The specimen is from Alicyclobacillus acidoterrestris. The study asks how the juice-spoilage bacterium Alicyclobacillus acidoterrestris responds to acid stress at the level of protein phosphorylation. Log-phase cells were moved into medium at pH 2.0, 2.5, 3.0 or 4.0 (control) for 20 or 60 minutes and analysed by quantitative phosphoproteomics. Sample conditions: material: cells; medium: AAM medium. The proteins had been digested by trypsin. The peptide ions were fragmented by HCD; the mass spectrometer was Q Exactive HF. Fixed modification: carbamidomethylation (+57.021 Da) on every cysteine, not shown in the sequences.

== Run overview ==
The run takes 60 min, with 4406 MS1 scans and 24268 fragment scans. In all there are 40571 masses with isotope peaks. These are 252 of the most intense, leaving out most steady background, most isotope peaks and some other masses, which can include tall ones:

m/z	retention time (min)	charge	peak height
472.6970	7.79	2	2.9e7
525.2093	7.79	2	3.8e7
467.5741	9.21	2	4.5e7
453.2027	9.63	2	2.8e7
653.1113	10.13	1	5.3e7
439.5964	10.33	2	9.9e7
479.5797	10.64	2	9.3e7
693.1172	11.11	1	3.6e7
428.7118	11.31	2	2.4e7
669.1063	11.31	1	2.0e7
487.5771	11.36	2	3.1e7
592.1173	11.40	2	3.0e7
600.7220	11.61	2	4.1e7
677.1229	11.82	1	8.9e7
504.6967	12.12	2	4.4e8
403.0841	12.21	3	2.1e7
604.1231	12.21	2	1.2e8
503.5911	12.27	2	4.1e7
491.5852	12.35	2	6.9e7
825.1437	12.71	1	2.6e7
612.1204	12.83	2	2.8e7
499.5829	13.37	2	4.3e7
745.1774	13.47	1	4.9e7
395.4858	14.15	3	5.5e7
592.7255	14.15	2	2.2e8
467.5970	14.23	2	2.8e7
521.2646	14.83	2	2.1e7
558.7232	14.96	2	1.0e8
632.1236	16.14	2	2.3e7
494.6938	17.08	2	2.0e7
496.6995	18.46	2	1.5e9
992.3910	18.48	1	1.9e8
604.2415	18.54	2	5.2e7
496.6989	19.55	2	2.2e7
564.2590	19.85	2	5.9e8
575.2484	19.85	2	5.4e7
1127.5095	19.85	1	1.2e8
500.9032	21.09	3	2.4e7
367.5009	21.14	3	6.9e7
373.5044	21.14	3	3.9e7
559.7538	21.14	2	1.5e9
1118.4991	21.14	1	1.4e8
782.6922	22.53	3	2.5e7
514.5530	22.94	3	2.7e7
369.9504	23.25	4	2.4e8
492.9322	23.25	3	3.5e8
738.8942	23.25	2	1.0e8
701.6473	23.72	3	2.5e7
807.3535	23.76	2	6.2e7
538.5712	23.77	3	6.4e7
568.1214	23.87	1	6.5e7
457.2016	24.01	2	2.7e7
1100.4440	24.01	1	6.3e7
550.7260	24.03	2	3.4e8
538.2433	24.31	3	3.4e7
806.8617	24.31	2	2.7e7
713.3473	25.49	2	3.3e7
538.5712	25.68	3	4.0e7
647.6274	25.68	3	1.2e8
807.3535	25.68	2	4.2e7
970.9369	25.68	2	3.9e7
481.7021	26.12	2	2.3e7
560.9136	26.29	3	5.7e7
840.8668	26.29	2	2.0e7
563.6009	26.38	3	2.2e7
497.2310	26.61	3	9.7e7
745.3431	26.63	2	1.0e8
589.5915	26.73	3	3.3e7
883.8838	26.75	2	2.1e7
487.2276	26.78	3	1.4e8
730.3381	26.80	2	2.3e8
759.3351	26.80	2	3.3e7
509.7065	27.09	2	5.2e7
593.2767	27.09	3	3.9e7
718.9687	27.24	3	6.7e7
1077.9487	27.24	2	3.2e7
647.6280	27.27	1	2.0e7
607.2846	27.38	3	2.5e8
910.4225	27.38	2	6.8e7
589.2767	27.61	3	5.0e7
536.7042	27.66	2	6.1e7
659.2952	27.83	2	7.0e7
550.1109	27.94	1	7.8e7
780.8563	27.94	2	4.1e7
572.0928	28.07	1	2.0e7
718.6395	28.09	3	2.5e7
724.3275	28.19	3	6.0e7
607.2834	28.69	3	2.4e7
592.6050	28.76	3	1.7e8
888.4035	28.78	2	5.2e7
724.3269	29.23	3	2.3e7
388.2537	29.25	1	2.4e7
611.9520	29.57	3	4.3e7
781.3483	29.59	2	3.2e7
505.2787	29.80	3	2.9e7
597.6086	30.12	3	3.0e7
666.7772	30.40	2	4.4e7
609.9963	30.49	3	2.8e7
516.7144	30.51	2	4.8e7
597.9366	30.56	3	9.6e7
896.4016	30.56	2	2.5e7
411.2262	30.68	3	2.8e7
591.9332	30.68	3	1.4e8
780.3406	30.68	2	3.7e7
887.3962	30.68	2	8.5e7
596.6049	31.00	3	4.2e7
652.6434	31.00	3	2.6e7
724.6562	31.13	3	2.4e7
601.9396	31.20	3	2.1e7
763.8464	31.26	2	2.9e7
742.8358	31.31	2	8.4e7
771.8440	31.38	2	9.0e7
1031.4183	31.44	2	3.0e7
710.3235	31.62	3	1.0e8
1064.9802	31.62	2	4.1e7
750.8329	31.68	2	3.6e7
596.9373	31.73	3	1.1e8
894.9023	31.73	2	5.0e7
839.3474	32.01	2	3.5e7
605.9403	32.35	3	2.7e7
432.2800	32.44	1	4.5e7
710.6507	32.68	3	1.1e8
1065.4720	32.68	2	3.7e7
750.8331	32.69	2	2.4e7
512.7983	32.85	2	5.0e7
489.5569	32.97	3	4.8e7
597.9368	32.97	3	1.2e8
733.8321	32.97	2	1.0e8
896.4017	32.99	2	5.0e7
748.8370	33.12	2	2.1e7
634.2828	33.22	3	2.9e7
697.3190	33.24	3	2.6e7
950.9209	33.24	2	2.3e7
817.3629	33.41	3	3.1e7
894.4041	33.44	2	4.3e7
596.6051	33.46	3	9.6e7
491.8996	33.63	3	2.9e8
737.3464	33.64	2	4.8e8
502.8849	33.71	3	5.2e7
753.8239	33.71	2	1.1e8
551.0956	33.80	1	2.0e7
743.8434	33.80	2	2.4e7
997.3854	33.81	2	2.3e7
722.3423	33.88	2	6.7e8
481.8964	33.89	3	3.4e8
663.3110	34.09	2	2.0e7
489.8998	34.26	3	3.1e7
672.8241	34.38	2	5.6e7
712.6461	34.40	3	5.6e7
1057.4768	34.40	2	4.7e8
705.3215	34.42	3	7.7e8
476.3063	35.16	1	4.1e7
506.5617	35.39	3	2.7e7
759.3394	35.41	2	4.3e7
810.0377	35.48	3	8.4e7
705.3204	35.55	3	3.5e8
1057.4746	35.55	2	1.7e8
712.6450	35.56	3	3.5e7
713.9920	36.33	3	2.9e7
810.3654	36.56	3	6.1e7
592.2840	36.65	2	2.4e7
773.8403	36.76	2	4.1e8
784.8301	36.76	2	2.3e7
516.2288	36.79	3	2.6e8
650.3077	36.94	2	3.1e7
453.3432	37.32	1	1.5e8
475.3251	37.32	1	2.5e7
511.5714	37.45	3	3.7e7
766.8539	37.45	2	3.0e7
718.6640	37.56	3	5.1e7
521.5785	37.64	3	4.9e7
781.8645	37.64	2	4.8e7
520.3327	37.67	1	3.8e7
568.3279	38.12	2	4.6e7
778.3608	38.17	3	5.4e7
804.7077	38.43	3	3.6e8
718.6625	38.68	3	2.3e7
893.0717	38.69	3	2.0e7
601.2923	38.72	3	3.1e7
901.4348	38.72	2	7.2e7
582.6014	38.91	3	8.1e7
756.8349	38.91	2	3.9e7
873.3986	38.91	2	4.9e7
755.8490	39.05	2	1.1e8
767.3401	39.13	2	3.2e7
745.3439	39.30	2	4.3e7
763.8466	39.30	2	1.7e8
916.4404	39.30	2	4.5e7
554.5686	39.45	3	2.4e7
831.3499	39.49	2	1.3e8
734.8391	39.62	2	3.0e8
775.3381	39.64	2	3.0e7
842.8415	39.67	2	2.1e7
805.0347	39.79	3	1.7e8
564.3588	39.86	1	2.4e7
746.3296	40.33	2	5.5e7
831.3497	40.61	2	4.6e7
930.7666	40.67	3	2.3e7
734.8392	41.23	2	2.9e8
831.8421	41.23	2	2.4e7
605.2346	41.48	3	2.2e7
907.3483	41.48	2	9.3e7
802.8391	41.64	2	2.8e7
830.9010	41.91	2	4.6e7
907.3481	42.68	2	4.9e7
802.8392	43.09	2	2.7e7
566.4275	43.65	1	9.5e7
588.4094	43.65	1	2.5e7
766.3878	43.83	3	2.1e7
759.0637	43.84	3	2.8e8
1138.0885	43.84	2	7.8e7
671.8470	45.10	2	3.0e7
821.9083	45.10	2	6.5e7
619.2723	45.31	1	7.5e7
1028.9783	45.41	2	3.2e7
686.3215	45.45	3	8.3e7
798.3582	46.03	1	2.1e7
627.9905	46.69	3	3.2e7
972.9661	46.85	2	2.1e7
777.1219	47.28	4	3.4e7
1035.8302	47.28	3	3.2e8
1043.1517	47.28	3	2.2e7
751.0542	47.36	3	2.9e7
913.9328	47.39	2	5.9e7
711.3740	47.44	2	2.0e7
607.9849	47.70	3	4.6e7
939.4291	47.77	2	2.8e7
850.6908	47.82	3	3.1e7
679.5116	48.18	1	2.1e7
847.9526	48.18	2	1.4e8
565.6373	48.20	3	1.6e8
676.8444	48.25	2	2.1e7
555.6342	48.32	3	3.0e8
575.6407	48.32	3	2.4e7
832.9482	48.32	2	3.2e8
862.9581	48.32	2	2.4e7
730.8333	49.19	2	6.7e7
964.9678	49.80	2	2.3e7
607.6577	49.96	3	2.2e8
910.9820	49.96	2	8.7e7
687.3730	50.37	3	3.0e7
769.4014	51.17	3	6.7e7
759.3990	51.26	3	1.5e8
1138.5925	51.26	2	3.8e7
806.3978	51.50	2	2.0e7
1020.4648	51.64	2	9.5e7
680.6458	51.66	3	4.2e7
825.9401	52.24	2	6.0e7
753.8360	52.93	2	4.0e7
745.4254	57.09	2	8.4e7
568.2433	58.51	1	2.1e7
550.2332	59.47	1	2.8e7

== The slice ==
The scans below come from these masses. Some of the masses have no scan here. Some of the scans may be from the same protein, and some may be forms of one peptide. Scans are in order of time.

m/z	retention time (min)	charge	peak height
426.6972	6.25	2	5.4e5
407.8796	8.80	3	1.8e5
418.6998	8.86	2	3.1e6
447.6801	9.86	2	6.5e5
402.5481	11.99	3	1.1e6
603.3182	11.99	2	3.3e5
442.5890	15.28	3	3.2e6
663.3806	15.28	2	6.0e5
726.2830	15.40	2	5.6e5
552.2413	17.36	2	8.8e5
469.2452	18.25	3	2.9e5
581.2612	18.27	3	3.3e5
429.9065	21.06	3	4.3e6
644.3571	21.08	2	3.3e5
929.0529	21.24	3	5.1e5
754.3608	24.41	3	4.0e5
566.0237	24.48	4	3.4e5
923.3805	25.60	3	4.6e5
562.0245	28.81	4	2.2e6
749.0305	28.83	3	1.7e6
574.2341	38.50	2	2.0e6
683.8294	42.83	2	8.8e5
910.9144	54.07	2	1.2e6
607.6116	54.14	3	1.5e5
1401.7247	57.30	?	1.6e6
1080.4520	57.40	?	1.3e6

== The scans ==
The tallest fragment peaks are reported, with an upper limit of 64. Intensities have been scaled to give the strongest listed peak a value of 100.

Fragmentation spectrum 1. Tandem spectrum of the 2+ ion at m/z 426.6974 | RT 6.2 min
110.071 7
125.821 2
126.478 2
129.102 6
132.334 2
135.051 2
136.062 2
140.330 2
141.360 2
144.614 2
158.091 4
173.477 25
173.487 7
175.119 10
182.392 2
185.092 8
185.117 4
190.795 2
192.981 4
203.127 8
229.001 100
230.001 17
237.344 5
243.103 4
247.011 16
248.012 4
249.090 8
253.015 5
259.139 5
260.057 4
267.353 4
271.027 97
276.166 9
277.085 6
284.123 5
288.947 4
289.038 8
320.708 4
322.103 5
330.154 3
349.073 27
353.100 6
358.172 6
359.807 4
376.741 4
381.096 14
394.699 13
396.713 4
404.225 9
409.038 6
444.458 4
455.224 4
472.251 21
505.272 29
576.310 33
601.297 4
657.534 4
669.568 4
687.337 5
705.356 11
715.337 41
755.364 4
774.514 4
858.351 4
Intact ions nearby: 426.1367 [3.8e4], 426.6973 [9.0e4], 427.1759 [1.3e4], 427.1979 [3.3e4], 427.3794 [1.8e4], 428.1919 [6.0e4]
Peptide call: M(ox)EATQTR
Confidence: 99%
Ions assigned:
  158.091 y1-NH3
  175.119 y1
  249.090 a2
  259.139 y2-NH3
  276.166 y2
  277.085 b2
  284.123 b3-CH4SO
  394.699 precursor-CH4SO^2
  404.225 y3
  505.272 y4
  576.310 y5
  687.337 y6-H2O
  705.356 y6

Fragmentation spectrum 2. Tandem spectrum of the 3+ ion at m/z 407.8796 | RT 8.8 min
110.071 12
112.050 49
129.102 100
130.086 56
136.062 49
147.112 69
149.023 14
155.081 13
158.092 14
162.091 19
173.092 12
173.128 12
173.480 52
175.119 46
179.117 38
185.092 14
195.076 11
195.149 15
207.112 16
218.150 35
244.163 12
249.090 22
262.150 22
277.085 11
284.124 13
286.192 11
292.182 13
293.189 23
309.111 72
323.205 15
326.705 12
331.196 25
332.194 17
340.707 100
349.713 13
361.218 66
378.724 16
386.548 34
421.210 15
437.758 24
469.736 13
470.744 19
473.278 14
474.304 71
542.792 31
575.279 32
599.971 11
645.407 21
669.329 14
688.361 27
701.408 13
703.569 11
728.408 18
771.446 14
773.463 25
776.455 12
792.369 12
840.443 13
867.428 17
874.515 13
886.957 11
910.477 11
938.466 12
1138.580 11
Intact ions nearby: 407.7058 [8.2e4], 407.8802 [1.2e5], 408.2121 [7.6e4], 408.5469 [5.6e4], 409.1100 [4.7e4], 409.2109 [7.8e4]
Against scan 1, the neutral mass is about 369.24 Da heavier. The peaks in common include that scan's b2. Shifted by that mass: that scan's y2 to 645.407 (y6 here), y3 to 773.463 (y7 here), y4 to 874.515 (y8 here).
Peptide call: M(ox)EATQTRAVAK
Confidence: 99%
Ions assigned:
  129.102 y1-H2O
  130.086 y1-NH3
  147.112 y1
  218.150 y2
  249.090 a2
  277.085 b2
  284.124 b3-CH4SO
  323.205 y6^2
  378.724 y7-NH3^2
  386.548 precursor-CH4SO^3
  437.758 y8^2
  473.278 y9^2
  645.407 y6
  773.463 y7
  874.515 y8

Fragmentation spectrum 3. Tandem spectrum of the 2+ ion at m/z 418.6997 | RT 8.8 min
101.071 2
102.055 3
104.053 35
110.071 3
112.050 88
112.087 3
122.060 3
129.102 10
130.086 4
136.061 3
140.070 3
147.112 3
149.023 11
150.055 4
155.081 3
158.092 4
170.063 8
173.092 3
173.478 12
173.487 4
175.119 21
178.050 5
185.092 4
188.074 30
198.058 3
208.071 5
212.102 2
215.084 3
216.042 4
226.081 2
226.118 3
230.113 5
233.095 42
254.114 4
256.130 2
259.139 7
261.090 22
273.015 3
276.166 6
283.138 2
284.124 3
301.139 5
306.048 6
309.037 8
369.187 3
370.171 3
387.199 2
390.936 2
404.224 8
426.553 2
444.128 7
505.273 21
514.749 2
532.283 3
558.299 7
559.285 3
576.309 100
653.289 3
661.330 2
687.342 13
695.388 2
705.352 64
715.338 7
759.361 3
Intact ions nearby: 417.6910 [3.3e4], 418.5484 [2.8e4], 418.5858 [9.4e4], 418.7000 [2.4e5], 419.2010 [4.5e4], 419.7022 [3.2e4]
Compared with scan 1, this peptide measures about 16.00 Da lighter. Shared peaks include scan 1's y1, y2, y3, y4, y5 and y6. Moved by the same mass: scan 1's b2 to 261.090.
Peptide call: MEATQTR
Confidence: 99%
Ions assigned:
  101.071 Imm-Q
  102.055 Imm-E
  104.053 Imm-M
  112.087 Imm-R-NH3
  155.081 int(AT-H2O)
  158.092 y1-NH3
  173.092 int(AT)
  175.119 y1
  212.102 int(TQ-H2O)
  230.113 int(TQ)
  233.095 a2
  259.139 y2-NH3
  261.090 b2
  276.166 y2
  387.199 y3-NH3
  404.224 y3
  505.273 y4
  558.299 y5-H2O
  559.285 y5-NH3
  576.309 y5
  687.342 y6-H2O
  705.352 y6

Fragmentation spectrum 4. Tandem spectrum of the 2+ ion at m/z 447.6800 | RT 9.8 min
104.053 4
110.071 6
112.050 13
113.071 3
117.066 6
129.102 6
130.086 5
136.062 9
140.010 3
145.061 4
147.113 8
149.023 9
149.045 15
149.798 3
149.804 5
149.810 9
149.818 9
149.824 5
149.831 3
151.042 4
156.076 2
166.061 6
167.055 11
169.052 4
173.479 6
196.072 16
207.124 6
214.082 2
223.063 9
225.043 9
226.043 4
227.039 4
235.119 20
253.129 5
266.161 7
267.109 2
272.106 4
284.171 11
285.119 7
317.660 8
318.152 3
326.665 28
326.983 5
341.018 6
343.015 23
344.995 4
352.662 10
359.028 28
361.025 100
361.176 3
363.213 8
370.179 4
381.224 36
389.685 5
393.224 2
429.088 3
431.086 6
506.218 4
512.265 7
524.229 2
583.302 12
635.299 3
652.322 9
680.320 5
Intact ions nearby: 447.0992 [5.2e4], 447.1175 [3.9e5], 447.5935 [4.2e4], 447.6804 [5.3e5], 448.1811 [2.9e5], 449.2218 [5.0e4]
Peptide call: GSS(ph)AMPHK
Confidence: 99%
Ions assigned:
  104.053 Imm-M
  110.071 Imm-H
  117.066 a2
  129.102 y1-H2O
  130.086 y1-NH3
  145.061 b2
  147.113 y1
  214.082 b3-H3PO4
  266.161 y2-H2O
  284.171 y2
  285.119 b4-H3PO4
  326.665 y6-H3PO4^2
  363.213 y3-H2O
  370.179 y7-H3PO4^2
  381.224 y3
  512.265 y4
  583.302 y5
  652.322 y6-H3PO4

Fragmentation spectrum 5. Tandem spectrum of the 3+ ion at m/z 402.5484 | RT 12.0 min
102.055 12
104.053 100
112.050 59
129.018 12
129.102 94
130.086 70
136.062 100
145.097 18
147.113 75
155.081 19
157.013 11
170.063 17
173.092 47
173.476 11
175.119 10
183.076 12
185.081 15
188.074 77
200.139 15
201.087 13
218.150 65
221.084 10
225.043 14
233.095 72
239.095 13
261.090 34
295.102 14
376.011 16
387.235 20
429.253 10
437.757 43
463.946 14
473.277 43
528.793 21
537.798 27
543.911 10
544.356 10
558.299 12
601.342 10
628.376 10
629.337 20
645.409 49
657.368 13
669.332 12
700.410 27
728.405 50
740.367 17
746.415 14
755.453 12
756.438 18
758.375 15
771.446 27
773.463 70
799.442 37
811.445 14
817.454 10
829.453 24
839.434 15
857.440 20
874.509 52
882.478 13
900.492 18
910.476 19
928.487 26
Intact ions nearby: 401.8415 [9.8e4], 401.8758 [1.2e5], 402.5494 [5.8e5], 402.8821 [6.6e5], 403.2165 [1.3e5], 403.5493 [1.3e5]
Against scan 2, the neutral mass is about 15.99 Da lighter. The peaks in common include scan 2's y1, y2, y6, y7, y8, y8^2 and y9^2. Shifted by that mass: that scan's b2 to 261.090.
Peptide call: MEATQTRAVAK
Confidence: 99%
Ions assigned:
  102.055 Imm-E
  104.053 Imm-M
  129.102 y1-H2O
  130.086 y1-NH3
  145.097 int(AT-CO)
  147.113 y1
  155.081 int(AT-H2O)
  173.092 int(AT)
  183.076 int(EA-H2O)
  200.139 y2-H2O
  201.087 int(EA)
  218.150 y2
  233.095 a2
  261.090 b2
  387.235 y7^2
  437.757 y8^2
  473.277 y9^2
  528.793 y10-H2O^2
  537.798 y10^2
  544.356 y5
  628.376 y6-NH3
  645.409 y6
  755.453 y7-H2O
  756.438 y7-NH3
  773.463 y7
  874.509 y8

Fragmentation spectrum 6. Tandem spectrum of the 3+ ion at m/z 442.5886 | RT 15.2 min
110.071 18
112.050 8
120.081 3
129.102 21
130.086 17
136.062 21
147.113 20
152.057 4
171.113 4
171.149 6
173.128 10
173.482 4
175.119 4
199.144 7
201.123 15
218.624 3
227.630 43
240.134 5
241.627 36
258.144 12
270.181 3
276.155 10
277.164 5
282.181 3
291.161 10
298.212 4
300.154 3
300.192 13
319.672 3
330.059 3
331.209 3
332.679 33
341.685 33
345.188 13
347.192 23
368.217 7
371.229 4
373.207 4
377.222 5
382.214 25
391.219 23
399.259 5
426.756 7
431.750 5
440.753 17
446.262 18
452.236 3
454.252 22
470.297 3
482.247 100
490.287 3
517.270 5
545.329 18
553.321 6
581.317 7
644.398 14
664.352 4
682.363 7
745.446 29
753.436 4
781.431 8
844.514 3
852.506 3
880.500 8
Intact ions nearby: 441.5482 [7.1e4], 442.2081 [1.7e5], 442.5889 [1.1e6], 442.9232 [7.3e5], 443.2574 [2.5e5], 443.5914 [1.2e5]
Peptide call: RTSHVTVVVAEK
Confidence: 99%
Ions assigned:
  110.071 Imm-H
  129.102 y1-H2O
  130.086 y1-NH3
  147.113 y1
  171.113 int(VA)
  171.149 int(VV-CO)
  173.128 int(VT-CO)
  199.144 int(VV)
  201.123 int(VT)
  241.627 b4^2
  258.144 y2-H2O
  270.181 int(VVA)
  276.155 y2
  282.181 int(VTV-H2O)
  291.161 b5^2
  298.212 int(VVV)
  300.154 int(VAE)
  300.192 int(VTV)
  332.679 b6-H2O^2
  341.685 b6^2
  345.188 b3
  347.192 y3
  382.214 b7-H2O^2
  391.219 b7^2
  399.259 int(VTVV)
  431.750 b8-H2O^2
  440.753 b8^2
  446.262 y4
  454.252 a4
  482.247 b4
  490.287 b9^2
  545.329 y5
  553.321 a5
  581.317 b5
  644.398 y6
  664.352 b6-H2O
  682.363 b6
  745.446 y7
  753.436 a7
  781.431 b7
  844.514 y8
  852.506 a8
  880.500 b8

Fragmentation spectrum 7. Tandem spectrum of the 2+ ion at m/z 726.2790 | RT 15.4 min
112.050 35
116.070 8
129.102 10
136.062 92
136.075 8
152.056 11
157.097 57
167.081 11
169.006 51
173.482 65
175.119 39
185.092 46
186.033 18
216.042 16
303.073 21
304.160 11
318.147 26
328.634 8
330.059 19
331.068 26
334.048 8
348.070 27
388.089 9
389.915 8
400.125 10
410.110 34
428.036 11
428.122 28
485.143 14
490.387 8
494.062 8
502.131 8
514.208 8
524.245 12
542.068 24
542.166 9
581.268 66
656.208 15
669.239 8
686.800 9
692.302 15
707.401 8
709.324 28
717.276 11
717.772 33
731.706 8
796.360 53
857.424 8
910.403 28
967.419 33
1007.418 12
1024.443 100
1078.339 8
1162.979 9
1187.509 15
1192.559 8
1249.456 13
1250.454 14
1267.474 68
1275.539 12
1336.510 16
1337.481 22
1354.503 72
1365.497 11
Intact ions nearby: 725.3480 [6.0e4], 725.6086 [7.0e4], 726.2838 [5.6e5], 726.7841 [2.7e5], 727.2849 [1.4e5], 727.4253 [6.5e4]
Peptide call: PSY(ph)GGNSQGGYER
Confidence: 99%
Ions assigned:
  136.075 Imm-Y
  157.097 a2
  167.081 b2-H2O
  175.119 y1
  185.092 b2
  216.042 Imm-Y(ph)
  303.073 int(SY(ph)-CO)
  304.160 y2
  331.068 int(SY(ph))
  388.089 int(SY(ph)G)
  400.125 a3
  410.110 b3-H2O
  428.122 b3
  485.143 b4
  524.245 y4
  542.166 b5
  581.268 y5
  656.208 b6
  669.239 y12-NH3^2
  692.302 y6-NH3
  709.324 y6
  717.276 precursor-H2O^2
  717.772 precursor-NH3^2
  796.360 y7
  910.403 y8
  967.419 y9
  1007.418 y10-NH3
  1024.443 y10
  1249.456 y11-H2O
  1250.454 y11-NH3
  1267.474 y11
  1336.510 y12-H2O
  1337.481 y12-NH3
  1354.503 y12

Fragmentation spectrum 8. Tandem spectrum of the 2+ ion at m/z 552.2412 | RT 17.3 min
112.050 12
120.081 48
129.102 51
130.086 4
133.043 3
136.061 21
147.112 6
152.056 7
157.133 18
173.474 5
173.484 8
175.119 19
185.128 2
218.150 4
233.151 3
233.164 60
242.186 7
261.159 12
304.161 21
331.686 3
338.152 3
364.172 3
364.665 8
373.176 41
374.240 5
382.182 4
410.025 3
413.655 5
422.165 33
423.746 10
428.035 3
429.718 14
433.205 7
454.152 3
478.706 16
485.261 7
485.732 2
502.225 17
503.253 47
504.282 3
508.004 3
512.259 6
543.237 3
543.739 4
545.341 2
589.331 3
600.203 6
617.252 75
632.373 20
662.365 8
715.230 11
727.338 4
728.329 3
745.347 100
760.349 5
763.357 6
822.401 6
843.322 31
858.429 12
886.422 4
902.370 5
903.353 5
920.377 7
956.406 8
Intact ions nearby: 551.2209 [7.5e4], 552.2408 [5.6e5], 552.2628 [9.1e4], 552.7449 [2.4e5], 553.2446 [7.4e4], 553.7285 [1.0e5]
Peptide call: FLKDS(ph)EER
Confidence: 99%
Ions assigned:
  120.081 Imm-F
  175.119 y1
  233.164 a2
  242.186 int(LK)
  261.159 b2
  304.161 y2
  373.176 y6-H3PO4^2
  413.655 y6-NH3^2
  422.165 y6^2
  429.718 y7-H3PO4^2
  433.205 y3
  478.706 y7^2
  502.225 y4-H3PO4
  503.253 precursor-H3PO4^2
  504.282 b4
  543.237 precursor-H2O^2
  600.203 y4
  617.252 y5-H3PO4
  715.230 y5
  745.347 y6-H3PO4
  843.322 y6
  858.429 y7-H3PO4
  956.406 y7

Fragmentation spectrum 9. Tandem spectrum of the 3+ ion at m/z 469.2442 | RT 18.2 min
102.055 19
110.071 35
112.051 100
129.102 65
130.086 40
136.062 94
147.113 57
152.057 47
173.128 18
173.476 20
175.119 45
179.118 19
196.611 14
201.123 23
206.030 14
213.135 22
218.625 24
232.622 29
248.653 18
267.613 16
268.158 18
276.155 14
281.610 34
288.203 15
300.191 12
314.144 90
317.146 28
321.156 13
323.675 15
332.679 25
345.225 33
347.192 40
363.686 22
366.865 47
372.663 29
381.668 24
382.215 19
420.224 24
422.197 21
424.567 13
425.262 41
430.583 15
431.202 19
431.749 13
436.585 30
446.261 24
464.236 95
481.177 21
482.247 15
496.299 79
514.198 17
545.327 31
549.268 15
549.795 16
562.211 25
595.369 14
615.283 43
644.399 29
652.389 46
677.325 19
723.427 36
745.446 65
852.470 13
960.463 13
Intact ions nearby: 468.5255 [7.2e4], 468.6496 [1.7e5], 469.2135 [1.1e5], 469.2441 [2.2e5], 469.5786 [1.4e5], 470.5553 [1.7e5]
Against scan 6, this peptide measures about 79.97 Da heavier. The peaks in common include scan 6's y1, y2, y3, y4, y5, y6 and y7. Moved by the same mass, divided by the ion's charge: that scan's b4 to 562.211, b4^2 to 281.610, b6^2 to 381.668, b7^2 to 431.202, b8 to 960.463.
Peptide call: RT(ph)SHVTVVVAEK
Confidence: 60%
Lower-ranked matches: RTS(ph)HVTVVVAEK (35%)
Ions assigned (top candidate):
  102.055 Imm-E
  110.071 Imm-H
  129.102 y1-H2O
  130.086 y1-NH3
  147.113 y1
  232.622 b4-H3PO4^2
  276.155 y2
  281.610 b4^2
  300.191 int(VTV)
  332.679 b6-H3PO4^2
  347.192 y3
  372.663 b6-H2O^2
  381.668 b6^2
  382.215 b7-H3PO4^2
  422.197 b7-H2O^2
  431.202 b7^2
  431.749 b8-H3PO4^2
  436.585 precursor-H3PO4^3
  446.261 y4
  464.236 b4-H3PO4
  545.327 y5
  562.211 b4
  644.399 y6
  745.446 y7
  960.463 b8

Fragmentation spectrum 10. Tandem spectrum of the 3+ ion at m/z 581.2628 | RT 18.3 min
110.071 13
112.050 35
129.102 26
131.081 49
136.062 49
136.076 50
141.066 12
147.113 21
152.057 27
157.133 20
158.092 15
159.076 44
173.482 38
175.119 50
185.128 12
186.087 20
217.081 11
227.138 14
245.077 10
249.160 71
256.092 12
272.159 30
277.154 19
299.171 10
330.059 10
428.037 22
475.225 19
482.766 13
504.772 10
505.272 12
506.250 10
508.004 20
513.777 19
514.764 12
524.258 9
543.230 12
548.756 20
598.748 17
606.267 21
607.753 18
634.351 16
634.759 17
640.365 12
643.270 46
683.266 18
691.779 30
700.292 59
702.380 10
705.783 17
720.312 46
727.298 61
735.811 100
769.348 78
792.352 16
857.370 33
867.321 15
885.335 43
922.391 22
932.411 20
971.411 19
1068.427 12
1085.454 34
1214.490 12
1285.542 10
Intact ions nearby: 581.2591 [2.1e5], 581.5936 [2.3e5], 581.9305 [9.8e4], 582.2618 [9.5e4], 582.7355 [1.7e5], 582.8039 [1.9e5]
Peptide call: SAIANAENNHNMNADR
Confidence: 99%
Ions assigned:
  110.071 Imm-H
  131.081 a2
  141.066 b2-H2O
  157.133 int(AI-CO)
  158.092 y1-NH3
  159.076 b2
  175.119 y1
  185.128 int(AI)
  186.087 int(AN)
  272.159 b3
  299.171 int(IAN)
  475.225 y4
  543.230 y9^2
  598.748 y10-H2O^2
  606.267 y5
  607.753 y10^2
  634.759 y11-NH3^2
  643.270 y11^2
  691.779 y12-NH3^2
  700.292 y12^2
  720.312 y6
  727.298 y13-NH3^2
  735.811 y13^2
  792.352 y14^2
  857.370 y7
  971.411 y8
  1068.427 y9-NH3
  1085.454 y9
  1214.490 y10
  1285.542 y11

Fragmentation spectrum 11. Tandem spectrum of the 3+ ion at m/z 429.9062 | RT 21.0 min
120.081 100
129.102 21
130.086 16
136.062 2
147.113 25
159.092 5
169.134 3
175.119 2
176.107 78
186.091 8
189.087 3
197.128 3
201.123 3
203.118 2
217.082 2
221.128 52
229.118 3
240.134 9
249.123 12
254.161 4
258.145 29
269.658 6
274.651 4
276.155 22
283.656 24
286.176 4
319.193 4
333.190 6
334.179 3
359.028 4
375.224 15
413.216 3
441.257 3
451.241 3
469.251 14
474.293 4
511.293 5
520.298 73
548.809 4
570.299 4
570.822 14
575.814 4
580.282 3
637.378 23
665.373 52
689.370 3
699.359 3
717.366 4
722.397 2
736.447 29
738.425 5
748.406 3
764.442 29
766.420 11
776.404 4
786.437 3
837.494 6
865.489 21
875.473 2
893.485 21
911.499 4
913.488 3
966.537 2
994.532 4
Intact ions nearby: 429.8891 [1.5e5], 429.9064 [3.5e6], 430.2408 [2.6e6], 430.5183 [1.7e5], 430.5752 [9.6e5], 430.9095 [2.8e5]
Peptide call: FTPRAGSPVVEK
Confidence: 99%
Ions assigned:
  120.081 Imm-F
  129.102 y1-H2O
  130.086 y1-NH3
  147.113 y1
  169.134 int(PV-CO)
  197.128 int(PV)
  201.123 int(VE-CO)
  221.128 a2
  229.118 int(VE)
  249.123 b2
  254.161 int(PR)
  258.145 y2-H2O
  276.155 y2
  286.176 y5^2
  375.224 y3
  469.251 int(PRAGS)
  474.293 y4
  511.293 y10-H2O^2
  520.298 y10^2
  570.822 y11^2
  689.370 a7
  699.359 b7-H2O
  717.366 b7
  786.437 y8
  913.488 b9

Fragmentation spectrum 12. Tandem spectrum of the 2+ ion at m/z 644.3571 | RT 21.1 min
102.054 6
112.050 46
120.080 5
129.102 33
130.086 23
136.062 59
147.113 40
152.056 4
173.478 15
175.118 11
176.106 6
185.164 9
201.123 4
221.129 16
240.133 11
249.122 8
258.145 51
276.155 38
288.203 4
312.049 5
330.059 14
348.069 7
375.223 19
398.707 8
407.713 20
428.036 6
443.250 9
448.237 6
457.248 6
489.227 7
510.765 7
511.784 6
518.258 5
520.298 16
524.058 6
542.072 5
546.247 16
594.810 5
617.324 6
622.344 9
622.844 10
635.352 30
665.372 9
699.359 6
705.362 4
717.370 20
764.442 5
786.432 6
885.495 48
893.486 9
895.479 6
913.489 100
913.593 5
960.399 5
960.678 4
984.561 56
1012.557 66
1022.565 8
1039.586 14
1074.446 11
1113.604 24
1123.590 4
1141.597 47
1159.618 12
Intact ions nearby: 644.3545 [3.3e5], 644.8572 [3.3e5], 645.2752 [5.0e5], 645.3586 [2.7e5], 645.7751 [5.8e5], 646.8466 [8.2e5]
Same neutral mass as scan 11, at another charge and at about the same time. Shared peaks include that scan's b2, b7, b9, y1, y2, y3, y8 and y10^2.
Peptide call: FTPRAGSPVVEK
Confidence: 99%
Ions assigned:
  102.054 Imm-E
  120.080 Imm-F
  129.102 y1-H2O
  130.086 y1-NH3
  147.113 y1
  221.129 a2
  249.122 b2
  258.145 y2-H2O
  276.155 y2
  375.223 y3
  398.707 b8-H2O^2
  407.713 b8^2
  448.237 b9-H2O^2
  457.248 b9^2
  511.784 y10-NH3^2
  520.298 y10^2
  635.352 precursor-H2O^2
  699.359 b7-H2O
  717.370 b7
  786.432 y8
  885.495 a9
  895.479 b9-H2O
  913.489 b9
  984.561 a10
  1012.557 b10
  1022.565 y10-NH3
  1039.586 y10
  1113.604 a11
  1123.590 b11-H2O
  1141.597 b11

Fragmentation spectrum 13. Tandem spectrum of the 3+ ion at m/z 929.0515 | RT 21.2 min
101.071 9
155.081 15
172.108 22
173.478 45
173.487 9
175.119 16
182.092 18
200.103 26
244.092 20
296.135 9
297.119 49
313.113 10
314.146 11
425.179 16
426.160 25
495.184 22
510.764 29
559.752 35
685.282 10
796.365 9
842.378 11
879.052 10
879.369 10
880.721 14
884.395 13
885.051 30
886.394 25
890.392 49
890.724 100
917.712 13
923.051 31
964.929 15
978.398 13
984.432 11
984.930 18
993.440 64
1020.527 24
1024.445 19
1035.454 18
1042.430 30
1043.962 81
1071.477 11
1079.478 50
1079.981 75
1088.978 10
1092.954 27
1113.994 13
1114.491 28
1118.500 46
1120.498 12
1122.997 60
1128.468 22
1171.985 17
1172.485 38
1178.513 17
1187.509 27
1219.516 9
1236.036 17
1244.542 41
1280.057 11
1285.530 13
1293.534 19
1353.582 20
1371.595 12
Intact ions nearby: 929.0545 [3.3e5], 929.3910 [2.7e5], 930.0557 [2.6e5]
Peptide call: QANESATGASSSS(ph)RPSYGGNSQGGYER
Confidence: 40%
Lower-ranked matches: QANESATGASSS(ph)SRPSYGGNSQGGYER (30%); QANESATGASSSSRPS(ph)YGGNSQGGYER (20%)
Ions assigned (top candidate):
  101.071 a1
  172.108 a2
  175.119 y1
  182.092 b2-H2O
  200.103 b2
  244.092 int(NE)
  296.135 b3-H2O
  297.119 b3-NH3
  314.146 b3
  425.179 b4-H2O
  426.160 b4-NH3
  685.282 b7-NH3
  796.365 y7
  842.378 y16-H3PO4^2
  923.051 precursor-H2O^3
  964.929 y19-H3PO4^2
  978.398 y18^2
  993.440 y20-H3PO4^2
  1024.445 y10
  1042.430 y20^2
  1043.962 y21-H3PO4^2
  1079.478 y22-H3PO4^2
  1079.981 y22-H3PO4^2 iso1
  1092.954 y21^2
  1122.997 y23-H3PO4^2
  1128.468 y22^2
  1171.985 y23^2
  1172.485 y23^2 iso1
  1187.509 y11
  1244.542 y25-H3PO4^2
  1280.057 y26-H3PO4^2
  1293.534 y25^2
  1353.582 y13-H2O
  1371.595 y13

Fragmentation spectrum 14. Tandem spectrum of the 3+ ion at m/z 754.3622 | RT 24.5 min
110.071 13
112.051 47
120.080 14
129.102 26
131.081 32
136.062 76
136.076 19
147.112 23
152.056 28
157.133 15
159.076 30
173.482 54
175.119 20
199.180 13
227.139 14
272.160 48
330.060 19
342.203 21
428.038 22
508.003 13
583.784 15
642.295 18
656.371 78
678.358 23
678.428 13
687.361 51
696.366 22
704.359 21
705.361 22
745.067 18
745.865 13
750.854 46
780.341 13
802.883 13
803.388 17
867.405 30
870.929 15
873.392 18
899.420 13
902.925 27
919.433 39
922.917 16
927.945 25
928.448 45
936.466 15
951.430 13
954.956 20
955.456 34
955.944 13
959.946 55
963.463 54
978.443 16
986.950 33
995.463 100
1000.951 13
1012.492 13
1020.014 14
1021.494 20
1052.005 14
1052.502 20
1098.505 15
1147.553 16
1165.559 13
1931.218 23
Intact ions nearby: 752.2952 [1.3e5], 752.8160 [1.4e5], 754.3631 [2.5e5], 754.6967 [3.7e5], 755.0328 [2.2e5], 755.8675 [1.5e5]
Against scan 10, the neutral mass is about 519.30 Da heavier. Shared peaks include scan 10's b2 and b3. Shifted by that mass, divided by the ion's charge: scan 10's y9^2 to 802.883 (y13^2 here), y10^2 to 867.405 (y14^2 here), y11^2 to 902.925 (y15^2 here), y12^2 to 959.946 (y16^2 here), y13^2 to 995.463 (y17^2 here).
Peptide call: SAIANAENNHNM(ox)NADRLYVK
Confidence: 90%
Ions assigned:
  110.071 Imm-H
  129.102 y1-H2O
  131.081 a2
  136.076 Imm-Y
  147.112 y1
  159.076 b2
  272.160 b3
  678.428 y5
  745.865 y12^2
  802.883 y13^2
  803.388 y13^2 iso1
  867.405 y14^2
  870.929 y15-CH4SO^2
  902.925 y15^2
  927.945 y16-CH4SO^2
  928.448 y16-CH4SO^2 iso1
  951.430 y16-NH3^2
  959.946 y16^2
  963.463 y17-CH4SO^2
  986.950 y17-NH3^2
  995.463 y17^2
  1052.005 y18^2
  1052.502 y18^2 iso1

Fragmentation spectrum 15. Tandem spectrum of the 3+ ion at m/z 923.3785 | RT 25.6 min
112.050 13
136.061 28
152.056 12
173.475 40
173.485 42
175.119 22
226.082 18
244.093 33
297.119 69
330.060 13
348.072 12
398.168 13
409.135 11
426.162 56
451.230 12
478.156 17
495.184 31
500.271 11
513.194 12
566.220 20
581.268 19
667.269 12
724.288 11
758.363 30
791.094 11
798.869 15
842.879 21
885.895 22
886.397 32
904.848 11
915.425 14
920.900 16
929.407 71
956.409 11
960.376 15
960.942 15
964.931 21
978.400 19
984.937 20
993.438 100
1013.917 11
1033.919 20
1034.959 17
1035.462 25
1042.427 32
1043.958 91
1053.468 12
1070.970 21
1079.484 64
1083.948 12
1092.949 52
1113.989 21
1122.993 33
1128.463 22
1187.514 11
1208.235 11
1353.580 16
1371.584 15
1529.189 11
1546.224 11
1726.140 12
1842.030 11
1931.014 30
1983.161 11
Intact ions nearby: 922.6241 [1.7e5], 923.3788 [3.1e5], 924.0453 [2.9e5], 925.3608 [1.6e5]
Peptide call: (pyro)-QANESATGASSSSRPSYGGNS(ph)QGGYER
Confidence: 45%
Lower-ranked matches: (pyro)-QANESATGASSSS(ph)RPSYGGNSQGGYER (20%); (pyro)-QANESATGASSSSRPS(ph)YGGNSQGGYER (15%); (pyro)-QANESATGASS(ph)SSRPSYGGNSQGGYER (5%); anything else (15%)
Ions assigned (top candidate):
  175.119 y1
  226.082 int(NE-H2O)
  244.093 int(NE)
  297.119 b3
  398.168 a4
  409.135 b4-NH3
  426.162 b4
  495.184 b5-H2O
  513.194 b5
  566.220 b6-H2O
  581.268 y5
  667.269 b7-H2O
  724.288 b8-H2O
  885.895 y17-H3PO4^2
  886.397 y17-H3PO4^2 iso1
  929.407 y18-H3PO4^2
  964.931 y19-H3PO4^2
  978.400 y18^2
  993.438 y20-H3PO4^2
  1013.917 y19^2
  1033.919 y20-NH3^2
  1042.427 y20^2
  1043.958 y21-H3PO4^2
  1079.484 y22-H3PO4^2
  1083.948 y21-H2O^2
  1092.949 y21^2
  1122.993 y23-H3PO4^2
  1128.463 y22^2
  1187.514 y24-H3PO4^2
  1353.580 y13-H3PO4

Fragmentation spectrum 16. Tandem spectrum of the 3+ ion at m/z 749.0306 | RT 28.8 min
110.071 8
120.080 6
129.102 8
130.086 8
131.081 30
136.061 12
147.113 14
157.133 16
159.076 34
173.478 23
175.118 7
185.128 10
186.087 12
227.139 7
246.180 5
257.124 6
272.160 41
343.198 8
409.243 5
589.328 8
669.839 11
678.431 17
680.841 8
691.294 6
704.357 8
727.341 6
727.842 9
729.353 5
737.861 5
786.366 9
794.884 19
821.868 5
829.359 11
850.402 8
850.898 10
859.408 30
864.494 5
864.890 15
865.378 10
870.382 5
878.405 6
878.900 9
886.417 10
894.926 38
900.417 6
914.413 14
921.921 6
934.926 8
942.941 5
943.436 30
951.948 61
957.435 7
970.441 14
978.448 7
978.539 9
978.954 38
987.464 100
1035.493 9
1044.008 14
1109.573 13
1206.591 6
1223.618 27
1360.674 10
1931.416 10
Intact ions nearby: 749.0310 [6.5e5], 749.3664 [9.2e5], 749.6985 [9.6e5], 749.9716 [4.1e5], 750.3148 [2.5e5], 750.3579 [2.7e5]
Compared with scan 14, the neutral mass is about 15.99 Da lighter. Recurring here: that scan's b2, b3, y1 and y5. Shifted by that mass, divided by the ion's charge: that scan's y12^2 to 737.861, y13^2 to 794.884, y14^2 to 859.408, y15^2 to 894.926, y16^2 to 951.948.
Peptide call: SAIANAENNHNMNADRLYVK
Confidence: 99%
Ions assigned:
  110.071 Imm-H
  129.102 y1-H2O
  130.086 y1-NH3
  131.081 a2
  147.113 y1
  157.133 int(AI-CO)
  159.076 b2
  185.128 int(AI)
  186.087 int(AN)
  246.180 y2
  257.124 int(ANA)
  272.160 b3
  343.198 b4
  409.243 y3
  678.431 y5
  680.841 y11^2
  691.294 b13^2
  729.353 y12-NH3^2
  737.861 y12^2
  786.366 y13-NH3^2
  794.884 y13^2
  850.402 y14-H2O^2
  850.898 y14-NH3^2
  859.408 y14^2
  864.494 y7
  886.417 y15-NH3^2
  894.926 y15^2
  942.941 y16-H2O^2
  943.436 y16-NH3^2
  951.948 y16^2
  978.448 y17-H2O^2
  978.539 y8
  978.954 y17-NH3^2
  987.464 y17^2
  1035.493 y18-NH3^2
  1044.008 y18^2
  1109.573 y9
  1206.591 y10-NH3
  1223.618 y10
  1360.674 y11

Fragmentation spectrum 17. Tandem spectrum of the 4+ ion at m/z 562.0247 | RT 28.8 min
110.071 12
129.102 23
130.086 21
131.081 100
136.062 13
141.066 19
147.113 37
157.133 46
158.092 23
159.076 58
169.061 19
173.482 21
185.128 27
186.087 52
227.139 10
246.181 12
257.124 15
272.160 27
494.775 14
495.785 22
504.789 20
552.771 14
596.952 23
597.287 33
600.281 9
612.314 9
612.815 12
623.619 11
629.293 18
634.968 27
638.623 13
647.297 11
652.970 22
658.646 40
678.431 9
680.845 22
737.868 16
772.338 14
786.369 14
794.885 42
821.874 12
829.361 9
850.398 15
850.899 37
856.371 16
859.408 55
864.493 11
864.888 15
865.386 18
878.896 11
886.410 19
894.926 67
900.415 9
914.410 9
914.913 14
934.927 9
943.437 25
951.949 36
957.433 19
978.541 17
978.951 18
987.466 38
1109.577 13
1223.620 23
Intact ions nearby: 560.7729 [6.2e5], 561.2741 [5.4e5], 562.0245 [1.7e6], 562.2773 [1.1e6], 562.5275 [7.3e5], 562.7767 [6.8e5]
Same neutral mass as scan 16, at another charge and at about the same time. Shared peaks include scan 16's y10, y11^2, y12^2, y13^2, y14^2, y15^2, y16^2 and y17^2.
Peptide call: SAIANAENNHNMNADRLYVK
Confidence: 99%
Ions assigned:
  110.071 Imm-H
  129.102 y1-H2O
  130.086 y1-NH3
  131.081 a2
  141.066 b2-H2O
  147.113 y1
  157.133 int(AI-CO)
  158.092 int(AN-CO)
  159.076 b2
  185.128 int(AI)
  186.087 int(AN)
  246.181 y2
  257.124 int(ANA)
  272.160 b3
  596.952 y15^3
  597.287 y15^3 iso1
  612.314 y10^2
  612.815 y10^2 iso1
  634.968 y16^3
  658.646 y17^3
  678.431 y5
  680.845 y11^2
  737.868 y12^2
  786.369 y13-NH3^2
  794.885 y13^2
  850.398 y14-H2O^2
  850.899 y14-NH3^2
  859.408 y14^2
  864.493 y7
  886.410 y15-NH3^2
  894.926 y15^2
  943.437 y16-NH3^2
  951.949 y16^2
  978.541 y8
  978.951 y17-NH3^2
  987.466 y17^2
  1109.577 y9
  1223.620 y10

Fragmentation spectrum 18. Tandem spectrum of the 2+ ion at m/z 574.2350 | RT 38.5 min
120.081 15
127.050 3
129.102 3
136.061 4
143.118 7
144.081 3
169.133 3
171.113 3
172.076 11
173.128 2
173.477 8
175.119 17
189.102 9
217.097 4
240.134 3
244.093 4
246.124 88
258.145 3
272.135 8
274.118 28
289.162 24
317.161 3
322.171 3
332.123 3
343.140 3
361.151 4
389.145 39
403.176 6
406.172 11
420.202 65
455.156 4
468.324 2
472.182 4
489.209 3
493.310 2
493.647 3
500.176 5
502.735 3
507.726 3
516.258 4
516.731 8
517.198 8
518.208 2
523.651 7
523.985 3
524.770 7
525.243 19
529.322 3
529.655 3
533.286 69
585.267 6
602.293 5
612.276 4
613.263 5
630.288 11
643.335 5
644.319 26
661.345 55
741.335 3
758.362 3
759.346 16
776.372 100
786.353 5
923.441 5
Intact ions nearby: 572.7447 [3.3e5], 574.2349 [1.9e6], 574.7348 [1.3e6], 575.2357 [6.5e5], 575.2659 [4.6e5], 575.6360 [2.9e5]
Peptide call: GS(ph)FDQLMNR
Confidence: 99%
Ions assigned:
  120.081 Imm-F
  127.050 b2-H3PO4
  175.119 y1
  244.093 int(DQ)
  272.135 y2-NH3
  274.118 b3-H3PO4
  289.162 y2
  389.145 b4-H3PO4
  403.176 y3-NH3
  420.202 y3
  516.258 y4-NH3
  525.243 precursor-H3PO4^2
  533.286 y4
  630.288 b6-H3PO4
  644.319 y5-NH3
  661.345 y5
  758.362 y6-H2O
  759.346 y6-NH3
  776.372 y6
  923.441 y7

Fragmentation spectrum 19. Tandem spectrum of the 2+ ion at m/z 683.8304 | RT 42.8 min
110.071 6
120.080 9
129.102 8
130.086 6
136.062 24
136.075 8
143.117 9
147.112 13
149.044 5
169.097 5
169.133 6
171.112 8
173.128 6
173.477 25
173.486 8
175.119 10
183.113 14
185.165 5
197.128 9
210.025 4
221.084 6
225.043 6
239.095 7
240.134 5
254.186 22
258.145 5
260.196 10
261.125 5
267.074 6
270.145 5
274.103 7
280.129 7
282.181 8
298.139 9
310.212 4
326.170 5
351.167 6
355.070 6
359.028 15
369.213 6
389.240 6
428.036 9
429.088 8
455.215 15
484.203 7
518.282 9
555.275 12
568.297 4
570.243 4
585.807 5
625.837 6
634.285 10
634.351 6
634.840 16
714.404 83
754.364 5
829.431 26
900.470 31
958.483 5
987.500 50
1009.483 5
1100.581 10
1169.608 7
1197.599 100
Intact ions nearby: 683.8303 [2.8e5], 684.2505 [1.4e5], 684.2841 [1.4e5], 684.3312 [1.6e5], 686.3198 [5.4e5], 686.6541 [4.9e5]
Peptide call: VS(ph)LSADPVEEIK
Confidence: 99%
Ions assigned:
  129.102 y1-H2O
  130.086 y1-NH3
  147.112 y1
  169.097 b2-H3PO4
  169.133 int(PV-CO)
  197.128 int(PV)
  260.196 y2
  267.074 b2
  274.103 int(SAD)
  282.181 b3-H3PO4
  326.170 int(PVE)
  369.213 b4-H3PO4
  389.240 y3
  455.215 int(PVEE)
  518.282 y4
  555.275 b6-H3PO4
  568.297 int(PVEEI)
  634.840 precursor-H3PO4^2
  714.404 y6
  829.431 y7
  900.470 y8
  987.500 y9
  1009.483 b10-H3PO4
  1100.581 y10
  1169.608 y11-H3PO4

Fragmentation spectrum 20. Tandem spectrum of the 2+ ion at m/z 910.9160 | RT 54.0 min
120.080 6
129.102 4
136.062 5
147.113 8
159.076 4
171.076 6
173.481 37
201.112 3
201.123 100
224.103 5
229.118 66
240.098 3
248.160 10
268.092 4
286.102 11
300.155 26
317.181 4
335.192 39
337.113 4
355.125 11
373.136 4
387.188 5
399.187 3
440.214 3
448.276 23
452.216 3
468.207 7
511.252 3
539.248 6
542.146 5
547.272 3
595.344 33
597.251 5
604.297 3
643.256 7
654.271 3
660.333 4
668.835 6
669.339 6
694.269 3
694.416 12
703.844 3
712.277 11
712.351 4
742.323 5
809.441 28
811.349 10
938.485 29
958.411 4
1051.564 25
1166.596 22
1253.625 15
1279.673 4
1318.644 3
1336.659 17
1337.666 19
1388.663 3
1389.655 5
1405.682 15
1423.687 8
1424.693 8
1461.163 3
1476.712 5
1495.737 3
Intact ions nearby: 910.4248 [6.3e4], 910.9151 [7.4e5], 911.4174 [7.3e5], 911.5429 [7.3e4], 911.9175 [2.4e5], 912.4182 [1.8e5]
Peptide call: DIAST(ph)SDLEDVFLSTK
Confidence: 98%
Ions assigned:
  120.080 Imm-F
  129.102 y1-H2O
  147.113 y1
  159.076 int(AS)
  201.123 a2
  229.118 b2
  248.160 y2
  300.155 b3
  317.181 y3-H2O
  335.192 y3
  387.188 b4
  448.276 y4
  595.344 y5
  668.835 y12-H3PO4^2
  669.339 y12-H3PO4^2 iso1
  694.416 y6
  712.351 y13-H3PO4^2
  809.441 y7
  938.485 y8
  1051.564 y9
  1166.596 y10
  1253.625 y11
  1336.659 y12-H3PO4
  1337.666 y12-H3PO4 iso1
  1388.663 b13-H3PO4
  1389.655 b13-H3PO4 iso1
  1423.687 y13-H3PO4
  1424.693 y13-H3PO4 iso1

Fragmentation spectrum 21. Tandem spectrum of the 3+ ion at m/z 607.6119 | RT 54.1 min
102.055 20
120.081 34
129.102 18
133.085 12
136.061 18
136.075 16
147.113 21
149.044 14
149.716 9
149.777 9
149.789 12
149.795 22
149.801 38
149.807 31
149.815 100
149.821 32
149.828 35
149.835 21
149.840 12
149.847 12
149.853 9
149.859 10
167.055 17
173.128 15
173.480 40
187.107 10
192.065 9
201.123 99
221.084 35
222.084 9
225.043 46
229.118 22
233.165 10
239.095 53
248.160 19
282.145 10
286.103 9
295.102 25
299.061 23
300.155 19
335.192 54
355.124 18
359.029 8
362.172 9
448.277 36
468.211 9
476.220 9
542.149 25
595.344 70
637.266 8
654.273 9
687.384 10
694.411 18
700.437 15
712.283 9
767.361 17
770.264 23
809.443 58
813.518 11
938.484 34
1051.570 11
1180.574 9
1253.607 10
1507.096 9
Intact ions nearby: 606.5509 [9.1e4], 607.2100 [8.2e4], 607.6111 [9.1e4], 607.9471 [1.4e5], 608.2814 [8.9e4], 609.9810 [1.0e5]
Peptide call: DIAS(ph)TSDLEDVFLSTK
Confidence: 40%
Lower-ranked matches: DIAST(ph)SDLEDVFLSTK (30%); DIASTS(ph)DLEDVFLSTK (30%)
Ions assigned (top candidate):
  102.055 Imm-E
  120.081 Imm-F
  129.102 y1-H2O
  147.113 y1
  201.123 a2
  229.118 b2
  248.160 y2
  282.145 b3-H2O
  300.155 b3
  335.192 y3
  362.172 int(DVF)
  448.277 y4
  595.344 y5
  694.411 y6
  770.264 b7
  809.443 y7
  938.484 y8
  1051.570 y9

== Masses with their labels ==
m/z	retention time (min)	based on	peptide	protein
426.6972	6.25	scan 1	M(ox)EATQTR	rplV
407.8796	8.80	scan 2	M(ox)EATQTRAVAK	rplV
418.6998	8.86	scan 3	MEATQTR	rplV
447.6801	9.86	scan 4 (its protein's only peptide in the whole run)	GSS(ph)AMPHK	purB (rests on one peptide)
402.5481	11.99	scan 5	MEATQTRAVAK	rplV
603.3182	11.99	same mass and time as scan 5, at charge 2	MEATQTRAVAK	rplV
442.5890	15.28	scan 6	RTSHVTVVVAEK	rplV
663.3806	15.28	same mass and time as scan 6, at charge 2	RTSHVTVVVAEK	rplV
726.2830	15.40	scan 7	PSY(ph)GGNSQGGYER	S1 domain-containing RNA-binding protein (T0CKY8)
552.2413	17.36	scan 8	FLKDS(ph)EER	S1 domain-containing RNA-binding protein (T0CKY8)
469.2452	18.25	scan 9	RT(ph)SHVTVVVAEK (site uncertain)	rplV
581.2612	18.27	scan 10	SAIANAENNHNMNADR	rplV
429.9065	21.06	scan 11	FTPRAGSPVVEK	rplV
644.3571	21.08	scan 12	FTPRAGSPVVEK	rplV
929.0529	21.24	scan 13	QANESATGASSSS(ph)RPSYGGNSQGGYER (site uncertain)	S1 domain-containing RNA-binding protein (T0CKY8)
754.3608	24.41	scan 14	SAIANAENNHNM(ox)NADRLYVK	rplV
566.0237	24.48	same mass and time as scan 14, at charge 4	SAIANAENNHNM(ox)NADRLYVK	rplV
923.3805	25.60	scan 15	(pyro)-QANESATGASSSSRPSYGGNS(ph)QGGYER (site uncertain)	S1 domain-containing RNA-binding protein (T0CKY8)
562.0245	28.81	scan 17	SAIANAENNHNMNADRLYVK	rplV
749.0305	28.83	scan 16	SAIANAENNHNMNADRLYVK	rplV
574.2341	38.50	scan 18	GS(ph)FDQLMNR	S1 domain-containing RNA-binding protein (T0CKY8)
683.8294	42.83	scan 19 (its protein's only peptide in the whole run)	VS(ph)LSADPVEEIK	ispG (rests on one peptide)
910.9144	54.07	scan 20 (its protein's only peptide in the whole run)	DIAST(ph)SDLEDVFLSTK	DUF4446 family protein (A0A9E6ZNQ6) (rests on one peptide)
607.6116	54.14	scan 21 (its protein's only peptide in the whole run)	DIAS(ph)TSDLEDVFLSTK (site uncertain)	DUF4446 family protein (A0A9E6ZNQ6) (rests on one peptide)
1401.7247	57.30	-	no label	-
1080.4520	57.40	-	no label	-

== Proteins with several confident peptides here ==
- Scans 1, 2, 3, 5, 6, 9, 10, 11, 12, 14, 16 and 17: 6 peptides of Large ribosomal subunit protein uL22 (rplV, T0D2Q6). These scans cover residues 1-11, 41-52, 56-75 and 102-113 of its 116 residues.
- Scans 7, 8, 13, 15 and 18: 4 peptides of S1 domain-containing RNA-binding protein (K1I37_01405, T0CKY8). These scans cover residues 75-101 and 124-140 of its 159 residues.